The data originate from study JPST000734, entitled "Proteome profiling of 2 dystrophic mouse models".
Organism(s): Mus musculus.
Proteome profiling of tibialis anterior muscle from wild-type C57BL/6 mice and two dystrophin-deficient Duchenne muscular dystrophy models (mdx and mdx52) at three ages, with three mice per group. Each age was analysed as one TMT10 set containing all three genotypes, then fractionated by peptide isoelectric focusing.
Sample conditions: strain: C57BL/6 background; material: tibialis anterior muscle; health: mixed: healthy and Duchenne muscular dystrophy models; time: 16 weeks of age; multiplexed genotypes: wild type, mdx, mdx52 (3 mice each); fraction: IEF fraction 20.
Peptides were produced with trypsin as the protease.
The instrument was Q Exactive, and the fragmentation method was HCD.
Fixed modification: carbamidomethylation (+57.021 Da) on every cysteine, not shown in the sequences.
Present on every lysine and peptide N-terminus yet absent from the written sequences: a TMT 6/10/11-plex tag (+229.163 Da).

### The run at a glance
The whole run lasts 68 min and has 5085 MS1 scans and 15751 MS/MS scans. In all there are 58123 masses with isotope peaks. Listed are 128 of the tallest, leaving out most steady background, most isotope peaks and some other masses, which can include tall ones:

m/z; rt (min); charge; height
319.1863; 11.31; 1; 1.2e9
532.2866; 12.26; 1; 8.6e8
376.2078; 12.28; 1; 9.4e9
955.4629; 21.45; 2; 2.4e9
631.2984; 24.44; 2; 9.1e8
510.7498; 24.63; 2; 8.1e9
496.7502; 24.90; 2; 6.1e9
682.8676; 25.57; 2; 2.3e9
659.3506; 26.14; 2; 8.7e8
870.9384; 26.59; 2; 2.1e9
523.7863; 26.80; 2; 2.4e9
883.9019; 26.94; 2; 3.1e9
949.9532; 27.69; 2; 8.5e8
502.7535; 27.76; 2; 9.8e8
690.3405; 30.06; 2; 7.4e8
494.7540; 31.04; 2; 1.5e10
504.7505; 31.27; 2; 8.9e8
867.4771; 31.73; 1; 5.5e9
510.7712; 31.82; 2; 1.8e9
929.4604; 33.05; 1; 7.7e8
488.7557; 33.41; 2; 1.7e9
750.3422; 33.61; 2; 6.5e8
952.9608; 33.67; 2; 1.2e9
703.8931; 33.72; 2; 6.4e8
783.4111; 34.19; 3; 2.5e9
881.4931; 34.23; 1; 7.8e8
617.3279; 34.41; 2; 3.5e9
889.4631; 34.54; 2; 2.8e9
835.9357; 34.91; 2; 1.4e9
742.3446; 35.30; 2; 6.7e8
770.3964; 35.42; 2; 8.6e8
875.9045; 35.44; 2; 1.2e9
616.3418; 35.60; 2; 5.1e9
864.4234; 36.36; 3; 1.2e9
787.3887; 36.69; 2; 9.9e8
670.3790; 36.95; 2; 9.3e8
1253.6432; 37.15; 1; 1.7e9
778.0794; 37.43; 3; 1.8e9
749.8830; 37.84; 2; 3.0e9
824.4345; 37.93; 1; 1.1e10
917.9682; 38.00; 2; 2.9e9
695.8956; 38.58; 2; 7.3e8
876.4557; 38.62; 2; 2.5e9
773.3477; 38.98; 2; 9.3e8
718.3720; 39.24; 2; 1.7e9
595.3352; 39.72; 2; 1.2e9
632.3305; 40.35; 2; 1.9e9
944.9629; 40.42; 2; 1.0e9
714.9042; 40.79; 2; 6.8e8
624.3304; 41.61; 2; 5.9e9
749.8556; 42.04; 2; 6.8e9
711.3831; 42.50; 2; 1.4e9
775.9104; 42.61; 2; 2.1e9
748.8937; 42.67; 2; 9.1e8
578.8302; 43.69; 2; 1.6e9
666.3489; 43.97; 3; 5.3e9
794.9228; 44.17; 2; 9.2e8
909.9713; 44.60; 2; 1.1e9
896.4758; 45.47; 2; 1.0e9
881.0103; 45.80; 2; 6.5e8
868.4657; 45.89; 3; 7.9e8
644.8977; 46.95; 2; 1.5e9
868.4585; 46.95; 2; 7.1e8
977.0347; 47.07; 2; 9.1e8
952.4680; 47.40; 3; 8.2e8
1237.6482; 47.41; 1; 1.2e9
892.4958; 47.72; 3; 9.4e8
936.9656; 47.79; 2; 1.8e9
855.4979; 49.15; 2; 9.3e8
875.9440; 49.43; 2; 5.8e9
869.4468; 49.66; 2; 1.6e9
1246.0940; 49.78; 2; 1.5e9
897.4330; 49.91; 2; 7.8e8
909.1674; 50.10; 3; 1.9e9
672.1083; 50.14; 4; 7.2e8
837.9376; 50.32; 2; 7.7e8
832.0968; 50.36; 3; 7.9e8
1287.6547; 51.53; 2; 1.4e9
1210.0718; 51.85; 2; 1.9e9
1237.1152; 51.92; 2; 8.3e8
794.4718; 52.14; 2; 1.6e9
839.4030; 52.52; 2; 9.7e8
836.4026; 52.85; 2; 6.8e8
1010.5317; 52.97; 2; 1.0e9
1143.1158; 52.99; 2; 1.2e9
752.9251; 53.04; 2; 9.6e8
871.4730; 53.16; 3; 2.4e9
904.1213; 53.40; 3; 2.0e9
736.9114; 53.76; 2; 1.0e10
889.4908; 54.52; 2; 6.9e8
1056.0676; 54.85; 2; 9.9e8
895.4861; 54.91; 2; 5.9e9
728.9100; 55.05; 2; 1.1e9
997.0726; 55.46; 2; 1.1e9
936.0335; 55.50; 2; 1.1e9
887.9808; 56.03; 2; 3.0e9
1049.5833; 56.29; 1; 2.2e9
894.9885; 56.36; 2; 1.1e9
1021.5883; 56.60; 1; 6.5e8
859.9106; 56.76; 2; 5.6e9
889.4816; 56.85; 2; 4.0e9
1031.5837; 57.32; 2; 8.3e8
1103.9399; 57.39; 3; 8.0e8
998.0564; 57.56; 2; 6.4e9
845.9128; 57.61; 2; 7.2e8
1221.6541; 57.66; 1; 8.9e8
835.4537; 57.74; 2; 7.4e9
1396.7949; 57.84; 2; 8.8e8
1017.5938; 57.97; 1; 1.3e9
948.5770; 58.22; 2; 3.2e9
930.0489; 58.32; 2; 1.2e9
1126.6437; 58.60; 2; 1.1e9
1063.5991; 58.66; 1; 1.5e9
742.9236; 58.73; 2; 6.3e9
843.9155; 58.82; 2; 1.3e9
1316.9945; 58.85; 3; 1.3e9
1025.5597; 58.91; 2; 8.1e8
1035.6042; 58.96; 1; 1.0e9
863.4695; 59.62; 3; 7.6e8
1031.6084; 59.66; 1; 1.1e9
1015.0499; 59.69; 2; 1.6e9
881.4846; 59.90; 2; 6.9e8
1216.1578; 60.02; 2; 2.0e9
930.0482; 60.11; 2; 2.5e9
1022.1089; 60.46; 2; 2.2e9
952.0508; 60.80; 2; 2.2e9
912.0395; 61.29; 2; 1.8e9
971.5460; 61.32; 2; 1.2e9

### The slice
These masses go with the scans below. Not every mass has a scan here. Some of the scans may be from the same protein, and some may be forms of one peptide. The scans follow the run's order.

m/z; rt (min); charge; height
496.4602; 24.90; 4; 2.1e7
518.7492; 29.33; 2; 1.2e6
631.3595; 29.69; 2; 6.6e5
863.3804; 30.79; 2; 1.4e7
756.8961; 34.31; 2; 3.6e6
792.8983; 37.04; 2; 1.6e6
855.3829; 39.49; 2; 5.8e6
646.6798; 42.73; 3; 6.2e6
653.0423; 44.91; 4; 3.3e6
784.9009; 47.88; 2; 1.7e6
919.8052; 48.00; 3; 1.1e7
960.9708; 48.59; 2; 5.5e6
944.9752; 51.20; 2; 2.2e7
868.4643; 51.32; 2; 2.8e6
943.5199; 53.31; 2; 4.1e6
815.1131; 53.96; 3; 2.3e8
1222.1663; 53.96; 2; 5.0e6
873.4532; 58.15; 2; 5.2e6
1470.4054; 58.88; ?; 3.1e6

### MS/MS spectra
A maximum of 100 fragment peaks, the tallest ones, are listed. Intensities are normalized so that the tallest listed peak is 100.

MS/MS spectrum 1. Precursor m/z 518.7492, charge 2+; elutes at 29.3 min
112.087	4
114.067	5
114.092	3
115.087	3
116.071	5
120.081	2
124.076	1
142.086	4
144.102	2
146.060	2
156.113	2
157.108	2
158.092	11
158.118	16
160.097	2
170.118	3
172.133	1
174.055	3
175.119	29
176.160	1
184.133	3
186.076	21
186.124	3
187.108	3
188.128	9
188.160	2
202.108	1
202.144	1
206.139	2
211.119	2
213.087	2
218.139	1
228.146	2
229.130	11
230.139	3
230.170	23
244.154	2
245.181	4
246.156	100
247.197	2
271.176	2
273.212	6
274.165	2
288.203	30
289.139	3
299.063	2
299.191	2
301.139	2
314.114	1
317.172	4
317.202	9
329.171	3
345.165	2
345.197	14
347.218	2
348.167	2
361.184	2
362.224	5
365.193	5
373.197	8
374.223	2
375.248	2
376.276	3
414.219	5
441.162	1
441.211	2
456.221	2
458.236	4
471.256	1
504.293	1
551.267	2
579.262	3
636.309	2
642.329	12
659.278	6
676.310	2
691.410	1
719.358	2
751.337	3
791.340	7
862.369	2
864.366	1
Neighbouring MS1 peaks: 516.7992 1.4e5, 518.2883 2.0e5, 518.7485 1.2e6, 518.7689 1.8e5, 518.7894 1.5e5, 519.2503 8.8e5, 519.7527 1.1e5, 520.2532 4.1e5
Identified fragments: 112.087 immonium R-NH3, 157.108 y1-H2O, 158.092 y1-NH3, 175.119 y1, 228.146 y2-H2O, 229.130 y2-NH3, 230.170 whole tag, 246.156 y2, 361.184 y3, 441.211 y4-NH3, 458.236 y4, 551.267 a3, 579.262 b3, 676.310 b4, 791.340 b5, 862.369 b6
Assignment: DVPPDAR, carrying a calcium ion in place of two protons (+37.947 Da) at an undetermined site [90%]
Source protein: Trophoblast glycoprotein-like (Tpbgl, Q8C013)

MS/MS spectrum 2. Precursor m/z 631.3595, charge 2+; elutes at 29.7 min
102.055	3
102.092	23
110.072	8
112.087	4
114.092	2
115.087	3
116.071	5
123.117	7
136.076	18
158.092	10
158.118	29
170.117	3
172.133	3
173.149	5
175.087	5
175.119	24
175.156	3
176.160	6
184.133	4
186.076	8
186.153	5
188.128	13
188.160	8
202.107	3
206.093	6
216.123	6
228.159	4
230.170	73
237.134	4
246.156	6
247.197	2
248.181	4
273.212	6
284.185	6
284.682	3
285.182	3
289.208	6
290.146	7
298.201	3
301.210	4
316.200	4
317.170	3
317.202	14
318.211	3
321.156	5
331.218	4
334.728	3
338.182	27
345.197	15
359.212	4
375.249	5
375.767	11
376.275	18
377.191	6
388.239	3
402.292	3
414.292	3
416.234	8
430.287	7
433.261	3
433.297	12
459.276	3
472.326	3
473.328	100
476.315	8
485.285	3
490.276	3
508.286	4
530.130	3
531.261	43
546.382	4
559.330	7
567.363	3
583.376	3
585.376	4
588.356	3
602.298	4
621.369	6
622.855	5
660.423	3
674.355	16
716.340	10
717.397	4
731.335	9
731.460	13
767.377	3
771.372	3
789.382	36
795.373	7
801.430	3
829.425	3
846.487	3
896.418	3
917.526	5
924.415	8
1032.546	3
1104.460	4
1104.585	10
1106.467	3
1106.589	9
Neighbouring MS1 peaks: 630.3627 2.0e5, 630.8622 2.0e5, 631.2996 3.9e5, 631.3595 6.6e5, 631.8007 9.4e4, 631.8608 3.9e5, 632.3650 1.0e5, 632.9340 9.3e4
Identified fragments: 230.170 whole tag, 317.202 a1, 345.197 b1, 376.275 y1, 388.239 a2, 416.234 b2, 433.297 y2, 531.261 b3, 546.382 y3, 602.298 b4, 660.423 y4, 716.340 b5, 731.460 y5, 801.430 a6, 829.425 b6, 846.487 y6, 917.526 y7
Assignment: DADANLGK [99%]
Source protein: Vesicle transport through interaction with t-SNAREs homolog 1A (Vti1a, O89116)

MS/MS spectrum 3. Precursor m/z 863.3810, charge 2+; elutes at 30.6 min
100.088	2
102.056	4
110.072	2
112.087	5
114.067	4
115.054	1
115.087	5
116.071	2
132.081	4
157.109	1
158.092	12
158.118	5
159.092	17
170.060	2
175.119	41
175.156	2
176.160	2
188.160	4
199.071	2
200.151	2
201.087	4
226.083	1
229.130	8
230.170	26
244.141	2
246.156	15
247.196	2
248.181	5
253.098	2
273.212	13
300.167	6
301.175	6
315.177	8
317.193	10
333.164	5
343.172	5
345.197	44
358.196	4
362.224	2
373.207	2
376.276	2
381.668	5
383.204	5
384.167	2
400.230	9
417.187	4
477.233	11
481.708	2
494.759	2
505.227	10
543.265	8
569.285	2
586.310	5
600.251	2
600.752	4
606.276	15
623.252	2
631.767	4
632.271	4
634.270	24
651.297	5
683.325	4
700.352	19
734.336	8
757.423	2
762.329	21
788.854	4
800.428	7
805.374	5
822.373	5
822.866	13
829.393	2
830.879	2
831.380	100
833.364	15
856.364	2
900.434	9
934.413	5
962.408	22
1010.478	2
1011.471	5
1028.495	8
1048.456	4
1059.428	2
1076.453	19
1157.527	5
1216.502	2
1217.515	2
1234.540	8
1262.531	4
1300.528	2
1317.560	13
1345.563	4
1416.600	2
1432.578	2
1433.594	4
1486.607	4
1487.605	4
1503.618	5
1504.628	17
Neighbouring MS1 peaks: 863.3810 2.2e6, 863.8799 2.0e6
Identified fragments: 102.056 immonium E, 112.087 immonium R-NH3, 157.109 y1-H2O, 158.092 y1-NH3, 159.092 immonium W, 175.119 y1, 229.130 y2-NH3, 230.170 whole tag, 246.156 y2, 300.167 y3-NH3, 317.193 y3, 345.197 b1, 400.230 y4-CH4SO, 477.233 a2, 505.227 b2, 586.310 y5-CH4SO, 606.276 a3, 634.270 b3, 700.352 y6-CH4SO, 734.336 a4, 762.329 b4, 805.374 a5, 829.393 y7-CH4SO, 831.380 precursor-CH4SO++, 833.364 b5, 900.434 y8-CH4SO, 934.413 a6, 962.408 b6, 1028.495 y9-CH4SO, 1048.456 a7, 1059.428 b7-NH3, 1076.453 b7, 1157.527 y10-CH4SO, 1234.540 a8, 1262.531 b8, 1317.560 y11-CH4SO, 1345.563 b9-CH4SO, 1416.600 b10-CH4SO
Assignment: DCEQAENWM(ox)AAR [99%]
Source protein: Spectrin alpha chain, non-erythrocytic 1 (Sptan1, P16546)

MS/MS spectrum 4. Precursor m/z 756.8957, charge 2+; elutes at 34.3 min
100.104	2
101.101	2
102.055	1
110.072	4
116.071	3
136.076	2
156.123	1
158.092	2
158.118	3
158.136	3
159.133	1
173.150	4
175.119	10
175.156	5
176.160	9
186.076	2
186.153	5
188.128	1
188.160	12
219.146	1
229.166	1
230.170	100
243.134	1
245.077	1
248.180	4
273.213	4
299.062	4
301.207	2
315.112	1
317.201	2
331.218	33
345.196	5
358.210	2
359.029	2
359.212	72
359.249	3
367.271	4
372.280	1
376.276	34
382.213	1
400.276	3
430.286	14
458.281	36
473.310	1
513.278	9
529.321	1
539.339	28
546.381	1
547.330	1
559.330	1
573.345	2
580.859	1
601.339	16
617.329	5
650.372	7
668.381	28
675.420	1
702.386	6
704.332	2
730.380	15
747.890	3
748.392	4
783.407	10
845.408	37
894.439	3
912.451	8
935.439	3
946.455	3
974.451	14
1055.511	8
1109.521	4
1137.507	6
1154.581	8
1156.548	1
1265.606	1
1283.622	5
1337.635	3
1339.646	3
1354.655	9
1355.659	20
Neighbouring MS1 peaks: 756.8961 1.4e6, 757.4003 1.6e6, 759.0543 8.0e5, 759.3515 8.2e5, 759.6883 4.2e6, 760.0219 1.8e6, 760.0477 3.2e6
Identified fragments: 102.055 immonium E, 136.076 immonium Y, 230.170 whole tag, 243.134 internal VE(me), 245.077 internal ED, 331.218 a1, 359.212 b1, 359.249 y1-NH3, 376.276 y1, 430.286 a2, 458.281 b2, 539.339 y2, 573.345 a3, 601.339 b3, 650.372 y3-H2O, 668.381 y3, 702.386 a4, 730.380 b4, 747.890 precursor-H2O++, 748.392 precursor-H2O++ M+1, 783.407 y4, 845.408 b5, 894.439 y5-H2O, 912.451 y5, 946.455 a6, 974.451 b6, 1055.511 y6, 1109.521 a7, 1137.507 b7, 1154.581 y7
Assignment: EVE(me)EDEYK [90%]
Source protein: Endoplasmin (Hsp90b1, P08113)

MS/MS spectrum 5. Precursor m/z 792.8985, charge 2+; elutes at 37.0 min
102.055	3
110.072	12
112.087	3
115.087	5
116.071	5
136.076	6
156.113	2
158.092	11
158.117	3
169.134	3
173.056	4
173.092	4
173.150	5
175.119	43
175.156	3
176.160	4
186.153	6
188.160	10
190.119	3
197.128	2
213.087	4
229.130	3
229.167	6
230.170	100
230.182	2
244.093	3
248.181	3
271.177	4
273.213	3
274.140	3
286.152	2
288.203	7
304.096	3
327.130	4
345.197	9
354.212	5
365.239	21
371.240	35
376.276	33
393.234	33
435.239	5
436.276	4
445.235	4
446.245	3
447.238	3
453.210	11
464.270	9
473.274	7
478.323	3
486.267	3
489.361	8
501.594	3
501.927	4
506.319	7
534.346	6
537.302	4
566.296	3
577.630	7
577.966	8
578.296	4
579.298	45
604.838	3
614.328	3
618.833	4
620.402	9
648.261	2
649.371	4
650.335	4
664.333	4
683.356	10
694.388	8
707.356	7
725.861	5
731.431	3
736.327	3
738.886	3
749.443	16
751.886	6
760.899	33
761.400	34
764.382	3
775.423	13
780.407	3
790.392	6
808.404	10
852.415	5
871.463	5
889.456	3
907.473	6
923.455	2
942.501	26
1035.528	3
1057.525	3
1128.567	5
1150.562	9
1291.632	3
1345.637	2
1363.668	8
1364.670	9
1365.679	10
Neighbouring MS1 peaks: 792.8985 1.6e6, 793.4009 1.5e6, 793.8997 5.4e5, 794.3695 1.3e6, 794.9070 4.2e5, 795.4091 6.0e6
Identified fragments: 112.087 immonium R-NH3, 136.076 immonium Y, 158.092 y1-NH3, 175.119 y1, 230.170 whole tag, 244.093 internal DAG, 271.177 y2-NH3, 288.203 y2, 365.239 a1, 371.240 y3-CH4SO, 393.234 b1, 435.239 y3, 436.276 a2, 464.270 b2, 486.267 y4-CH4SO, 579.298 b3, 614.328 y5-CH4SO, 650.335 b4, 707.356 b5, 760.899 precursor-CH4SO++, 761.400 precursor-CH4SO++ M+1, 780.407 a6, 790.392 b6-H2O, 808.404 b6, 871.463 y8-CH4SO, 889.456 b7-H2O, 907.473 b7, 942.501 y9-CH4SO, 1035.528 b8, 1057.525 y10-CH4SO, 1128.567 y11-CH4SO, 1150.562 b9
Assignment: YADAGTVQDM(ox)LR [99%]
Source protein: Conserved oligomeric Golgi complex subunit 1 (Cog1, Q9Z160)

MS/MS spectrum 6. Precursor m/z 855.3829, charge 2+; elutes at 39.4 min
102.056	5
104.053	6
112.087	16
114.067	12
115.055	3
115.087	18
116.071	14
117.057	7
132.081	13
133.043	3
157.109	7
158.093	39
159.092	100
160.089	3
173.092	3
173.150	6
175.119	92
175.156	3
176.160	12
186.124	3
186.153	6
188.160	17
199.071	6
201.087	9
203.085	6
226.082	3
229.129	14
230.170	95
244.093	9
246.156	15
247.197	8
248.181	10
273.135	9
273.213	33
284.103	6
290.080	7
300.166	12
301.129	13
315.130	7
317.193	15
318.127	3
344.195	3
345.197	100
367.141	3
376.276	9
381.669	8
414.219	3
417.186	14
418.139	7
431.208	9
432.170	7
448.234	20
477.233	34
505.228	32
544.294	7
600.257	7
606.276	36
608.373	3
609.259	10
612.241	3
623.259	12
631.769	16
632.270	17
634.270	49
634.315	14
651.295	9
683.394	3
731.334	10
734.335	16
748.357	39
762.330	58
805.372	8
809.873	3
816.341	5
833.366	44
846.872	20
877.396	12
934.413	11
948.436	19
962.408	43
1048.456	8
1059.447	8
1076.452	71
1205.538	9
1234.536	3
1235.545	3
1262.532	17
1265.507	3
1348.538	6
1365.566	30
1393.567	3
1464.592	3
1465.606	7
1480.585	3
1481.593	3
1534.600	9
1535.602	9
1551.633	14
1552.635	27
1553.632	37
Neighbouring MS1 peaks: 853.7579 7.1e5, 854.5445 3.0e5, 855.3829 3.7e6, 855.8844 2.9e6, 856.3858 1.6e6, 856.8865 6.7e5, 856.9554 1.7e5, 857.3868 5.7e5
Against scan 3, this peptide measures about 16.00 Da lighter. The peaks in common include that scan's b4, b5, b6, b7, b8, y1, y2 and y3.
Identified fragments: 102.056 immonium E, 104.053 immonium M, 112.087 immonium R-NH3, 133.043 immonium C(cam), 157.109 y1-H2O, 158.093 y1-NH3, 159.092 immonium W, 173.092 internal AE-CO, 175.119 y1, 201.087 internal AE, 203.085 internal MA, 226.082 internal EN-H2O, 229.129 y2-NH3, 230.170 whole tag, 244.093 internal EN, 246.156 y2, 273.135 internal NW-CO, 290.080 internal CE, 300.166 y3-NH3, 301.129 internal NW, 315.130 internal AEN, 317.193 y3, 318.127 internal WM, 345.197 b1, 418.139 internal CEQ, 431.208 y4-NH3, 432.170 internal NWM, 448.234 y4, 477.233 a2, 505.228 b2, 606.276 a3, 634.270 b3, 634.315 y5, 731.334 y6-NH3, 734.335 a4, 748.357 y6, 762.330 b4, 805.372 a5, 816.341 b5-NH3, 833.366 b5, 846.872 precursor-NH3++, 877.396 y7, 934.413 a6, 948.436 y8, 962.408 b6, 1048.456 a7, 1076.452 b7, 1205.538 y10, 1234.536 a8, 1235.545 a8 M+1, 1262.532 b8, 1348.538 y11-NH3, 1365.566 y11, 1393.567 b9
Assignment: DCEQAENWMAAR [99%]
Source protein: Spectrin alpha chain, non-erythrocytic 1 (Sptan1, P16546)

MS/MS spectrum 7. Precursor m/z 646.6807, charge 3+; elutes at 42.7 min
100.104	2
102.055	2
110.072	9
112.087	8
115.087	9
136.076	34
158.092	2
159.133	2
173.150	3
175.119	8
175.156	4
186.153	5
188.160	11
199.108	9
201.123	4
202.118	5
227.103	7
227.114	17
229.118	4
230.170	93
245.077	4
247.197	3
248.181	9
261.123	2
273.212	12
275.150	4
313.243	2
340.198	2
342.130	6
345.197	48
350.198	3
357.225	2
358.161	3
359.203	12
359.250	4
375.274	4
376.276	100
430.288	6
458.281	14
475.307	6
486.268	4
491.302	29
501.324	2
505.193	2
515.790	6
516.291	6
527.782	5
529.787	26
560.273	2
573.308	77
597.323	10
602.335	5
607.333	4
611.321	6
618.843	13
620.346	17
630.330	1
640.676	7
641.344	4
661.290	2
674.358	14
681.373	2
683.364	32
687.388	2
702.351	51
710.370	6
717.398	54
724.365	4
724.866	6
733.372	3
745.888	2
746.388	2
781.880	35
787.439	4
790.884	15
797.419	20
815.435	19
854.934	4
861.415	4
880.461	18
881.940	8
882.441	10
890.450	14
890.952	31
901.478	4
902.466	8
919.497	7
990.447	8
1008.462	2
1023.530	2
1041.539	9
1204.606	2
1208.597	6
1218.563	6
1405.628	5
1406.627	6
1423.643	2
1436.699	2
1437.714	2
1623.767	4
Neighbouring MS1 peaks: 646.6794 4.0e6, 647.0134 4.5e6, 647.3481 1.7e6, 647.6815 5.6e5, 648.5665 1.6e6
Identified fragments: 102.055 immonium E, 112.087 immonium R-NH3, 136.076 immonium Y, 199.108 internal PE-CO, 201.123 internal LS, 227.103 internal PE, 229.118 internal LD, 230.170 whole tag, 245.077 internal DE, 261.123 internal YP, 342.130 internal PED, 345.197 b1, 350.198 y4-H2O++, 357.225 internal LSR, 358.161 internal LDE, 359.203 y4++, 359.250 y1-NH3, 376.276 y1, 430.288 a2, 458.281 b2, 486.268 internal ELSR, 491.302 y2, 505.193 internal YPED, 529.787 b7++, 573.308 b3, 602.335 y3-H2O, 611.321 b8++, 618.843 y8++, 620.346 y3, 640.676 precursor-H2O+++, 674.358 y9-H2O++, 683.364 y9++, 702.351 b4, 717.398 y4, 724.365 b10++, 724.866 b10++ M+1, 781.880 b11++, 787.439 a5, 797.419 y11++, 815.435 b5, 880.461 y5, 902.466 b6, 1041.539 b7-NH3, 1204.606 b8-NH3
Assignment: DLDELSRYPEDK [99%]
Source protein: Matrin-3 (Matr3, Q8K310)

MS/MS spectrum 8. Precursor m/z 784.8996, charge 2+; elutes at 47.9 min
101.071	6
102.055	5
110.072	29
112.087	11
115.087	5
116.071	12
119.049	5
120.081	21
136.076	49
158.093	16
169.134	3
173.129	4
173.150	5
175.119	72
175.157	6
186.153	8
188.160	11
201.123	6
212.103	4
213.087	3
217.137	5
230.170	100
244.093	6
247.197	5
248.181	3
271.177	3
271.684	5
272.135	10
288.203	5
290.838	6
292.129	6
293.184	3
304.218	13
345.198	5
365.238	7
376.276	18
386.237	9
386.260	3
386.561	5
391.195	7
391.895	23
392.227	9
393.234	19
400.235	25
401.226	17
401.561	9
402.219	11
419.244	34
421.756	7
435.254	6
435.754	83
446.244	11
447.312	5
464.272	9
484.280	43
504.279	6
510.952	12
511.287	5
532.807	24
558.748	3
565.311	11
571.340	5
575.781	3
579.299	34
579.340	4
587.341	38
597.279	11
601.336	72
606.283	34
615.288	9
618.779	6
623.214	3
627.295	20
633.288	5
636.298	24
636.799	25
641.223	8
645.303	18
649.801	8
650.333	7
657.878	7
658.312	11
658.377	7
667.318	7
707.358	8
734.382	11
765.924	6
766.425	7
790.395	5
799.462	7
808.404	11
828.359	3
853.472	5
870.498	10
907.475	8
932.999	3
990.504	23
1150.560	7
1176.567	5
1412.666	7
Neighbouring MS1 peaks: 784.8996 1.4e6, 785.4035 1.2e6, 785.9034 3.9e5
Against scan 5, this peptide measures about 16.00 Da lighter. The peaks in common include scan 5's b3, b4, b5, b6, b7, b9, y1 and y2. Shifted by that mass: scan 5's y3 to 419.244.
Identified fragments: 101.071 immonium Q, 112.087 immonium R-NH3, 136.076 immonium Y, 158.093 y1-NH3, 175.119 y1, 230.170 whole tag, 244.093 internal DAG, 271.177 y2-NH3, 288.203 y2, 365.238 a1, 393.234 b1, 402.219 y3-NH3, 419.244 y3, 464.272 b2, 579.299 b3, 645.303 y5-NH3, 650.333 b4, 707.358 b5, 790.395 b6-H2O, 808.404 b6, 907.475 b7, 990.504 y9, 1150.560 b9, 1176.567 y11
Assignment: YADAGTVQDMLR [99%]
Source protein: Conserved oligomeric Golgi complex subunit 1 (Cog1, Q9Z160)

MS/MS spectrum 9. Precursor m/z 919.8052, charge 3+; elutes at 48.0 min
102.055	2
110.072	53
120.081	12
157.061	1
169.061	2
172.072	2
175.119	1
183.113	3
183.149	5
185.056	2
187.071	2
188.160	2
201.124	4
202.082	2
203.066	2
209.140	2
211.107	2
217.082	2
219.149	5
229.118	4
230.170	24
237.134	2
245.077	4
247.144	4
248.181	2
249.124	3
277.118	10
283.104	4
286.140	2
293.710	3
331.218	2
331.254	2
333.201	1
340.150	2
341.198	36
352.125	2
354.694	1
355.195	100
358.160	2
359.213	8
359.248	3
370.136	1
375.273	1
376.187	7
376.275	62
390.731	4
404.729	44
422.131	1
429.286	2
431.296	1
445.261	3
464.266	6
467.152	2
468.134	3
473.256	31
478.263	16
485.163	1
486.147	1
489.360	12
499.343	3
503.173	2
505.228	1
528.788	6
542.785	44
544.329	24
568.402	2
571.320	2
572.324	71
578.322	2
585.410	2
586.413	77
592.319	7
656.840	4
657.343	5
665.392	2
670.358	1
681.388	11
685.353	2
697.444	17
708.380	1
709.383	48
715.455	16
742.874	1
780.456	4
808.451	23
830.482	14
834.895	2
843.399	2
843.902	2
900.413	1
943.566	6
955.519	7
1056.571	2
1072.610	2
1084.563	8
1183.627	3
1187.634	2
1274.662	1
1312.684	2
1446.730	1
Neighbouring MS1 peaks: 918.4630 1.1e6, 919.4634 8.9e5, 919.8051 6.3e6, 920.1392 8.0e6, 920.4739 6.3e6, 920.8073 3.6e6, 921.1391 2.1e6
Identified fragments: 102.055 immonium E, 110.072 immonium H, 120.081 immonium F, 169.061 internal EG-H2O, 172.072 internal GN, 185.056 internal SD-H2O, 187.071 internal EG, 201.124 internal EV-CO, 202.082 internal NS, 203.066 internal SD, 209.140 internal VH-CO, 211.107 internal EV-H2O, 217.082 internal DE-CO, 219.149 internal VF-CO, 229.118 internal EV, 230.170 whole tag, 237.134 internal VH, 245.077 internal DE, 247.144 internal VF, 249.124 internal FE-CO, 277.118 internal FE, 286.140 internal VEG, 293.710 y3++, 331.218 a1, 340.150 internal EVE-H2O, 355.195 b4++, 358.160 internal EVE, 359.213 b1, 359.248 y1-NH3, 376.187 internal VFE, 376.275 y1, 404.729 b5++, 445.261 a2, 473.256 b2, 478.263 b6++, 489.360 y2, 505.228 internal FEVE, 542.785 b7++, 544.329 a3, 568.402 y3-H2O, 572.324 b3, 586.413 y3, 592.319 b8++, 656.840 b9++, 657.343 b9++ M+1, 681.388 a4, 685.353 b10++, 697.444 y4-H2O, 709.383 b4, 715.455 y4, 780.456 a5, 808.451 b5, 830.482 y5, 834.895 b13-NH3++, 843.399 b13++, 843.902 b13++ M+1, 943.566 y6, 955.519 b6, 1056.571 a7, 1072.610 y7, 1084.563 b7, 1183.627 b8, 1187.634 y8, 1274.662 y9, 1312.684 b9
Assignment: ENVHVFEVEGNSDELDEPIK [99%]
Source protein: Threonine synthase-like 2 (Thnsl2, Q80W22)

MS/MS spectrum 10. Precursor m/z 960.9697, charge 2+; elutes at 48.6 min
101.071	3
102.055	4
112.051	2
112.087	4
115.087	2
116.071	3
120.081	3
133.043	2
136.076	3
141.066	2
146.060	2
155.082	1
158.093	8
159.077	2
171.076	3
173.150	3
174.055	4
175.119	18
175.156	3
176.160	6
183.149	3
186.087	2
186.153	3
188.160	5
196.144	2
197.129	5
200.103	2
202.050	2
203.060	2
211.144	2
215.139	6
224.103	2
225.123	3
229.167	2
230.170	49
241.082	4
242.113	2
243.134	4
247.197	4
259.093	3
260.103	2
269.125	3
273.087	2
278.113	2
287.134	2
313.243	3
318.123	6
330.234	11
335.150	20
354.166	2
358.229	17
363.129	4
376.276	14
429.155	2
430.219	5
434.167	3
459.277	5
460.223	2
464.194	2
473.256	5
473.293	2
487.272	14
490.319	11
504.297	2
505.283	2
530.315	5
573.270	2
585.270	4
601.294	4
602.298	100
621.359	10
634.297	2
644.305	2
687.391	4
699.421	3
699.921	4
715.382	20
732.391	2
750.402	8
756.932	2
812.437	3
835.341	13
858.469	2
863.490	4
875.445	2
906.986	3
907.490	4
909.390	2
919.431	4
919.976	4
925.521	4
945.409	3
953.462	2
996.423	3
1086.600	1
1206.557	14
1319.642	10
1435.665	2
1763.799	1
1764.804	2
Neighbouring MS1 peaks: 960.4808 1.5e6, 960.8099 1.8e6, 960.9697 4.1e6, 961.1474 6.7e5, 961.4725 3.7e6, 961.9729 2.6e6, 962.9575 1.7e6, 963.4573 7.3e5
Identified fragments: 101.071 immonium Q, 102.055 immonium E, 112.087 immonium R-NH3, 133.043 immonium C(cam), 158.093 y1-NH3, 175.119 y1, 183.149 internal IP-CO, 211.144 internal IP, 230.170 whole tag, 318.123 y2-NH3, 330.234 a1, 335.150 y2, 358.229 b1, 363.129 internal SGW(diox), 434.167 internal SGW(diox)A, 459.277 a2, 464.194 y3, 487.272 b2, 573.270 internal PISGW(diox), 585.270 b3-NH3, 602.298 b3, 634.297 y5, 644.305 internal PISGW(diox)A, 687.391 a4, 715.382 b4, 812.437 b5, 835.341 y6-NH3, 909.390 y7, 925.521 b6, 996.423 y8, 1206.557 y10, 1319.642 y11
Assignment: QEDIPISGW(diox)AVECR [90%]
Source protein: Propionyl-CoA carboxylase alpha chain, mitochondrial (Pcca, Q91ZA3)

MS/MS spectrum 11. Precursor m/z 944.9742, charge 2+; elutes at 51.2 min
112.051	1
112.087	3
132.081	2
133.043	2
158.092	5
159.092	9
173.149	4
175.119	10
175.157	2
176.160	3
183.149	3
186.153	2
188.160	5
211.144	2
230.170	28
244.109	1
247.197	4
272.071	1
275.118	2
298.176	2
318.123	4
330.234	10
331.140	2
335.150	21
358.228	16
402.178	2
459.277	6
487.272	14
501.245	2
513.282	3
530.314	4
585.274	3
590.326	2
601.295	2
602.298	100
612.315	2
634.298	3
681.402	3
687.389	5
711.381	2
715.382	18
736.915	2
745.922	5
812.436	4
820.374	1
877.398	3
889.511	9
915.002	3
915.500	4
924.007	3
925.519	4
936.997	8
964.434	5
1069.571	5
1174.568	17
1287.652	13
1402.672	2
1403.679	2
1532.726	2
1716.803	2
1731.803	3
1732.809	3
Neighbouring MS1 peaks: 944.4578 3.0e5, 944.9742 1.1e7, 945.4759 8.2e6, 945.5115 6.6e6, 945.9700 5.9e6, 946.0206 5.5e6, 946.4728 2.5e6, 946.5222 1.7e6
Against scan 10, this peptide measures about 31.99 Da lighter. Shared peaks include that scan's b2, b3, b4, b5, b6, y1, y2 and y5. Moved by the same mass: scan 10's y7 to 877.398, y8 to 964.434, y10 to 1174.568, y11 to 1287.652.
Identified fragments: 112.087 immonium R-NH3, 133.043 immonium C(cam), 158.092 y1-NH3, 159.092 immonium W, 175.119 y1, 183.149 internal IP-CO, 211.144 internal IP, 230.170 whole tag, 244.109 internal GW, 298.176 internal PIS, 318.123 y2-NH3, 330.234 a1, 331.140 internal SGW, 335.150 y2, 358.228 b1, 402.178 internal SGWA, 459.277 a2, 487.272 b2, 585.274 b3-NH3, 602.298 b3, 612.315 internal PISGWA, 634.298 y5, 687.389 a4, 715.382 b4, 812.436 b5, 820.374 y6, 877.398 y7, 925.519 b6, 964.434 y8, 1069.571 b8, 1174.568 y10, 1287.652 y11, 1402.672 y12, 1403.679 y12 M+1
Assignment: QEDIPISGWAVECR [99%]
Source protein: Propionyl-CoA carboxylase alpha chain, mitochondrial (Pcca, Q91ZA3)

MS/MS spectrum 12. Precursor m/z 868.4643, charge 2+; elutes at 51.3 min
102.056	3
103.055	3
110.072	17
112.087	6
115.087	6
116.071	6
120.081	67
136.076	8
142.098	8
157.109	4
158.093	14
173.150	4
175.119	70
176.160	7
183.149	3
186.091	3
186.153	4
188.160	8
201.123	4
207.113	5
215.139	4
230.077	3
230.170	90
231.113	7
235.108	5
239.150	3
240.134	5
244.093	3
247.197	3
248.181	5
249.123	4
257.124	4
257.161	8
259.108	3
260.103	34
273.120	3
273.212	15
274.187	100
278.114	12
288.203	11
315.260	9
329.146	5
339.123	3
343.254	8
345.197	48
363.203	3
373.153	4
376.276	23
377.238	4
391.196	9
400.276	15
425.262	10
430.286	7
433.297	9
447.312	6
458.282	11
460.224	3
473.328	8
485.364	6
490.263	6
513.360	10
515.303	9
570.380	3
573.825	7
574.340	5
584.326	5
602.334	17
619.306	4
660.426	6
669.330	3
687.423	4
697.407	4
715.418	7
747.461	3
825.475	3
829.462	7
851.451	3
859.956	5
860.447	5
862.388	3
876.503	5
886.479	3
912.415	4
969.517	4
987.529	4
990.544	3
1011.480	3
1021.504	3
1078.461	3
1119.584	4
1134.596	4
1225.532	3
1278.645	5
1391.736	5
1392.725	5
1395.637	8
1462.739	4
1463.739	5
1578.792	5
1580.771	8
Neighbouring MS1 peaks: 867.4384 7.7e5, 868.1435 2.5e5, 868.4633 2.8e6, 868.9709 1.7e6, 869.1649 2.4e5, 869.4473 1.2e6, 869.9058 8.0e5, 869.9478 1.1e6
Identified fragments: 112.087 immonium R-NH3, 120.081 immonium F, 157.109 y1-H2O, 158.093 y1-NH3, 175.119 y1, 201.123 internal SL, 230.077 internal ND, 230.170 whole tag, 231.113 internal TF-H2O, 249.123 internal TF, 257.161 y2-NH3, 273.120 internal NGT, 274.187 y2, 329.146 internal VND, 345.197 b1, 430.286 a2, 458.282 b2, 515.303 b3, 574.340 a4, 584.326 b4-H2O, 602.334 b4, 687.423 a5, 697.407 b5-H2O, 715.418 b5, 829.462 b6, 859.956 precursor-NH3++, 886.479 b7, 969.517 b8-H2O, 987.529 b8, 1021.504 y9, 1134.596 b9, 1278.645 y12, 1391.736 y13, 1462.739 b12, 1463.739 b12 M+1
Assignment: DLGSLNGTFVNDVR [99%]
Source protein: Centrosomal protein of 170 kDa (Cep170, Q6A065) (or a close relative)

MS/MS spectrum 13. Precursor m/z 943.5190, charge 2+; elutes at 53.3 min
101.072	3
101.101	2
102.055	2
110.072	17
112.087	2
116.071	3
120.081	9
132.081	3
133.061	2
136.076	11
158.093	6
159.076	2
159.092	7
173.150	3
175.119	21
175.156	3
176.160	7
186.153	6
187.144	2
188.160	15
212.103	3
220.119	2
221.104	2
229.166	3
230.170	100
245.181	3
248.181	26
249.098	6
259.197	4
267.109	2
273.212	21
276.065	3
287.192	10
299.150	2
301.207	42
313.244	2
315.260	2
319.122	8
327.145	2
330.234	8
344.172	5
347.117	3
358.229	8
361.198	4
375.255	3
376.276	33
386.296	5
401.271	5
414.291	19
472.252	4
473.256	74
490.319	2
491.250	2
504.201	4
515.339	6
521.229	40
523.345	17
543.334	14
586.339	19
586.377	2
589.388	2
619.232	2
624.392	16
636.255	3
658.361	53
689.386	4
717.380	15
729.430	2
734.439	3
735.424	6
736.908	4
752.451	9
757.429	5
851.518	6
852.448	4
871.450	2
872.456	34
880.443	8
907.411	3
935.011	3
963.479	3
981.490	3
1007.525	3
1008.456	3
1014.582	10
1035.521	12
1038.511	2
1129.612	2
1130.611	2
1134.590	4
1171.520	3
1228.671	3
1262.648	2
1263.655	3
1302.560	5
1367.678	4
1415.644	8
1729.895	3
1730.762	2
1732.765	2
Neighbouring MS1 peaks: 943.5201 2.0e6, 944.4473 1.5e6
Identified fragments: 101.072 immonium Q, 102.055 immonium E, 120.081 immonium F, 136.076 immonium Y, 230.170 whole tag, 273.212 a1, 301.207 b1, 376.276 y1, 386.296 a2, 414.291 b2, 515.339 a3, 523.345 y2, 543.334 b3, 624.392 y3, 658.361 b4, 729.430 a5, 734.439 y4-H2O, 735.424 y4-NH3, 752.451 y4, 757.429 b5, 851.518 y5, 872.456 b6, 935.011 precursor-NH3++, 1007.525 a7, 1014.582 y6, 1035.521 b7, 1129.612 y7, 1130.611 y7 M+1, 1134.590 b8, 1228.671 y8, 1262.648 b9, 1263.655 b9 M+1
Assignment: ALEDVDYVQTFK [99%]
Source protein: Serine/threonine-protein phosphatase 4 regulatory subunit 3A (Ppp4r3a, Q6P2K6)

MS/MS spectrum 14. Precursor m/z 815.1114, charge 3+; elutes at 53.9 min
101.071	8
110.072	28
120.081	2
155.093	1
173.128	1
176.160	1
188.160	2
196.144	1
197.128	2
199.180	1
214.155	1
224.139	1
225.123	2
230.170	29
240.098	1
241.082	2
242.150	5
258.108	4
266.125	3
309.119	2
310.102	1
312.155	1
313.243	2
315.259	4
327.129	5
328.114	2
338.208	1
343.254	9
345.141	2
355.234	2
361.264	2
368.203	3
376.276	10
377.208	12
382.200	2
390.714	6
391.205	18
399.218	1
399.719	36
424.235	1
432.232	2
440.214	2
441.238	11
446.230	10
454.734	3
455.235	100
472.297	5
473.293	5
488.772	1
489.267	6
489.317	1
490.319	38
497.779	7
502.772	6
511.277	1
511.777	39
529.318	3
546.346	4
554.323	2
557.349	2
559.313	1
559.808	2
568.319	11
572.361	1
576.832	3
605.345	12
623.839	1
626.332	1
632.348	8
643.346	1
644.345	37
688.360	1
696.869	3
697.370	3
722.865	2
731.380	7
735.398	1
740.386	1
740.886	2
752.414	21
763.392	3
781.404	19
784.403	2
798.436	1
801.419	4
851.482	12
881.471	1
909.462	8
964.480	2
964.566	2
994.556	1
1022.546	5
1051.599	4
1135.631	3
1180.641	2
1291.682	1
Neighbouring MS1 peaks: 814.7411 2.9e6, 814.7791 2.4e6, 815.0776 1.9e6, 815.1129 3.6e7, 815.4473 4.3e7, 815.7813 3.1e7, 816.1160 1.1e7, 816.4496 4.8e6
Identified fragments: 101.071 immonium Q, 110.072 immonium H, 120.081 immonium F, 214.155 internal QL-CO, 230.170 whole tag, 240.098 internal QE-H2O, 242.150 internal QL, 258.108 internal QE, 266.125 internal HQ, 315.259 a1, 327.129 internal QES-H2O, 343.254 b1, 345.141 internal QES, 355.234 internal QLL, 376.276 y1, 382.200 b5-H2O++, 391.205 b5++, 446.230 b6-H2O++, 455.235 b6++, 472.297 b2, 473.293 y2-NH3, 490.319 y2, 502.772 b7-H2O++, 511.777 b7++, 529.318 b3, 559.313 b8-H2O++, 559.808 b8-NH3++, 568.319 b8++, 605.345 y3, 623.839 b9-NH3++, 626.332 b4-H2O, 632.348 b9++, 644.345 b4, 688.360 b10-NH3++, 696.869 b10++, 697.370 b10++ M+1, 731.380 b11-H2O++, 740.386 b11++, 740.886 b11++ M+1, 752.414 y4, 763.392 b5-H2O, 781.404 b5, 851.482 y5, 881.471 a6, 909.462 b6, 964.566 y6, 994.556 a7, 1022.546 b7, 1051.599 y7, 1135.631 b8, 1180.641 y8, 1291.682 y9-NH3
Assignment: LEGDHQLLQESLVFDNK [99%]
Source protein: Alpha-actinin-3 (Actn3, O88990)

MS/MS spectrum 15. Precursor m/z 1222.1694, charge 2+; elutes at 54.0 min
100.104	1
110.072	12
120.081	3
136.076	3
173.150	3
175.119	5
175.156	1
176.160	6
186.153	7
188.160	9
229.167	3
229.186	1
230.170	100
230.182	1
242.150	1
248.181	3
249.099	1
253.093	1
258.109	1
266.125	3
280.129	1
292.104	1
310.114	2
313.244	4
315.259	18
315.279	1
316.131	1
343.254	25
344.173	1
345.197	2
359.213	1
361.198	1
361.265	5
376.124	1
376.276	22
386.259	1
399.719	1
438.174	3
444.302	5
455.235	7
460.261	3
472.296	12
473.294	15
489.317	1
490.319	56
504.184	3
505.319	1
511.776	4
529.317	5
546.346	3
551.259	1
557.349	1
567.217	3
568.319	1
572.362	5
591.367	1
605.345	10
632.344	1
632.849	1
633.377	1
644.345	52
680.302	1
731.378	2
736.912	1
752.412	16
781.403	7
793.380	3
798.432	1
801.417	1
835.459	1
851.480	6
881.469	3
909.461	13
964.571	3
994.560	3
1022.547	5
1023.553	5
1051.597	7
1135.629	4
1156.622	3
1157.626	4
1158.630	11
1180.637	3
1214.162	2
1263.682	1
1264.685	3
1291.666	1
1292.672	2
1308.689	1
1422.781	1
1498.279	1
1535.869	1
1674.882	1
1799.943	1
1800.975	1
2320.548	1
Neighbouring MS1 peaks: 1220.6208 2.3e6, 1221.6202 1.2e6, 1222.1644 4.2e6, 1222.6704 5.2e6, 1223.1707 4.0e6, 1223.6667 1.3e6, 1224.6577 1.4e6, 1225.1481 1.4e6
Same neutral mass as scan 14, at another charge and at about the same time. Shared peaks include scan 14's y1, y2, y3, y4, y5, y6, y7 and y8.
Identified fragments: 110.072 immonium H, 120.081 immonium F, 230.170 whole tag, 242.150 internal QL, 253.093 internal DH, 258.109 internal QE, 266.125 internal HQ, 310.114 internal GDH, 315.259 a1, 343.254 b1, 376.276 y1, 438.174 internal GDHQ, 444.302 a2, 472.296 b2, 473.294 y2-NH3, 490.319 y2, 529.317 b3, 568.319 b8++, 605.345 y3, 632.344 b9++, 632.849 b9++ M+1, 644.345 b4, 731.378 b11-H2O++, 752.412 y4, 781.403 b5, 851.480 y5, 881.469 a6, 909.461 b6, 964.571 y6, 1022.547 b7, 1023.553 b7 M+1, 1051.597 y7, 1135.629 b8, 1180.637 y8, 1263.682 b9, 1291.666 y9-NH3, 1292.672 y9-NH3 M+1, 1308.689 y9, 1674.882 b13-NH3
Assignment: LEGDHQLLQESLVFDNK [99%]
Source protein: Alpha-actinin-3 (Actn3, O88990)

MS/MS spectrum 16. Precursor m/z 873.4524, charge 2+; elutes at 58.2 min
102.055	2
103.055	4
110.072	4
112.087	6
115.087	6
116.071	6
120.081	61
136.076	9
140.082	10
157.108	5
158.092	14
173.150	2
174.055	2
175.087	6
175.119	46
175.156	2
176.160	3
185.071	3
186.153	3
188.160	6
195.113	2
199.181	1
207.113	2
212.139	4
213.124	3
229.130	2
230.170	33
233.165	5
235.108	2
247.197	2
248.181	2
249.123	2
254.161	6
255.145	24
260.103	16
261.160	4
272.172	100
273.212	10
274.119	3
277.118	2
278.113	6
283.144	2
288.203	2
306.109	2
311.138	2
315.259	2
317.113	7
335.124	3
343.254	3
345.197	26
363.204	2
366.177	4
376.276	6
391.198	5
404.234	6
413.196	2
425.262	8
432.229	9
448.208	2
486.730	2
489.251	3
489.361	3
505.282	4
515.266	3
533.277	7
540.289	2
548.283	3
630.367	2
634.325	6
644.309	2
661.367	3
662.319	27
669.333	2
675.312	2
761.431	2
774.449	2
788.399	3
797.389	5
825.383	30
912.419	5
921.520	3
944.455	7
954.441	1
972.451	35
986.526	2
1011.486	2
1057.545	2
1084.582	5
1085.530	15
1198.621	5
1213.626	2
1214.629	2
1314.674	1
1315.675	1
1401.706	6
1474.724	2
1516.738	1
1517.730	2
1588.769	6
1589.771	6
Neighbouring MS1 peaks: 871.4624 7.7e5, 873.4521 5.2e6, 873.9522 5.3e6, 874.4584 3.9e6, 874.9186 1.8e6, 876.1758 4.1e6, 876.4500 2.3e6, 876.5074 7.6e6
Identified fragments: 102.055 immonium E, 112.087 immonium R-NH3, 120.081 immonium F, 136.076 immonium Y, 157.108 y1-H2O, 158.092 y1-NH3, 175.119 y1, 230.170 whole tag, 233.165 internal FI-CO, 249.123 internal FE-CO, 254.161 y2-H2O, 255.145 y2-NH3, 261.160 internal FI, 272.172 y2, 277.118 internal FE, 283.144 internal YF-CO, 311.138 internal YF, 345.197 b1, 404.234 a2, 432.229 b2, 505.282 a3, 515.266 b3-H2O, 533.277 b3, 548.283 y4, 634.325 a4, 644.309 b4-H2O, 661.367 y5, 662.319 b4, 774.449 y6, 797.389 a5, 825.383 b5, 921.520 y7, 944.455 a6, 954.441 b6-H2O, 972.451 b6, 1057.545 a7, 1084.582 y8, 1085.530 b7, 1198.621 b8, 1213.626 y9, 1214.629 y9 M+1, 1314.674 y10, 1315.675 y10 M+1, 1401.706 y11, 1474.724 b10
Assignment: DSTEYFIIFEPR [99%]
Source protein: Structural maintenance of chromosomes flexible hinge domain-containing protein 1 (Smchd1, Q6P5D8)

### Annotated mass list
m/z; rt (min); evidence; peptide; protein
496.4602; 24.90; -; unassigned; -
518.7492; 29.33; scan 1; DVPPDAR, carrying a calcium ion in place of two protons (+37.947 Da) at an undetermined site; Tpbgl
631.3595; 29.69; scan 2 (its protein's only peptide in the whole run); DADANLGK; Vti1a (rests on one peptide)
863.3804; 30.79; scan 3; DCEQAENWM(ox)AAR; Sptan1
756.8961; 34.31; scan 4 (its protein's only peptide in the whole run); EVE(me)EDEYK; Hsp90b1 (rests on one peptide)
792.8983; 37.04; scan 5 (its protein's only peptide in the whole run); YADAGTVQDM(ox)LR; Cog1 (rests on one peptide)
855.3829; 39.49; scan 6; DCEQAENWMAAR; Sptan1
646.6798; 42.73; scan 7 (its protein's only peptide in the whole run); DLDELSRYPEDK; Matr3 (rests on one peptide)
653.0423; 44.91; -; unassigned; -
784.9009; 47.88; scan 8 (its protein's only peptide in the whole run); YADAGTVQDMLR; Cog1 (rests on one peptide)
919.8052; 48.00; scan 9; ENVHVFEVEGNSDELDEPIK; Thnsl2
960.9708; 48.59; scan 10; QEDIPISGW(diox)AVECR; Pcca
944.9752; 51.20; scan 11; QEDIPISGWAVECR; Pcca
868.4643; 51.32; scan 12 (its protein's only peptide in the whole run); DLGSLNGTFVNDVR; Cep170 (or a close relative) (rests on one peptide)
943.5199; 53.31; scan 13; ALEDVDYVQTFK; Ppp4r3a
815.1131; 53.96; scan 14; LEGDHQLLQESLVFDNK; Actn3
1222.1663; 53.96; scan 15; LEGDHQLLQESLVFDNK; Actn3
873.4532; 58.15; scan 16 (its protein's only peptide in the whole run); DSTEYFIIFEPR; Smchd1 (rests on one peptide)
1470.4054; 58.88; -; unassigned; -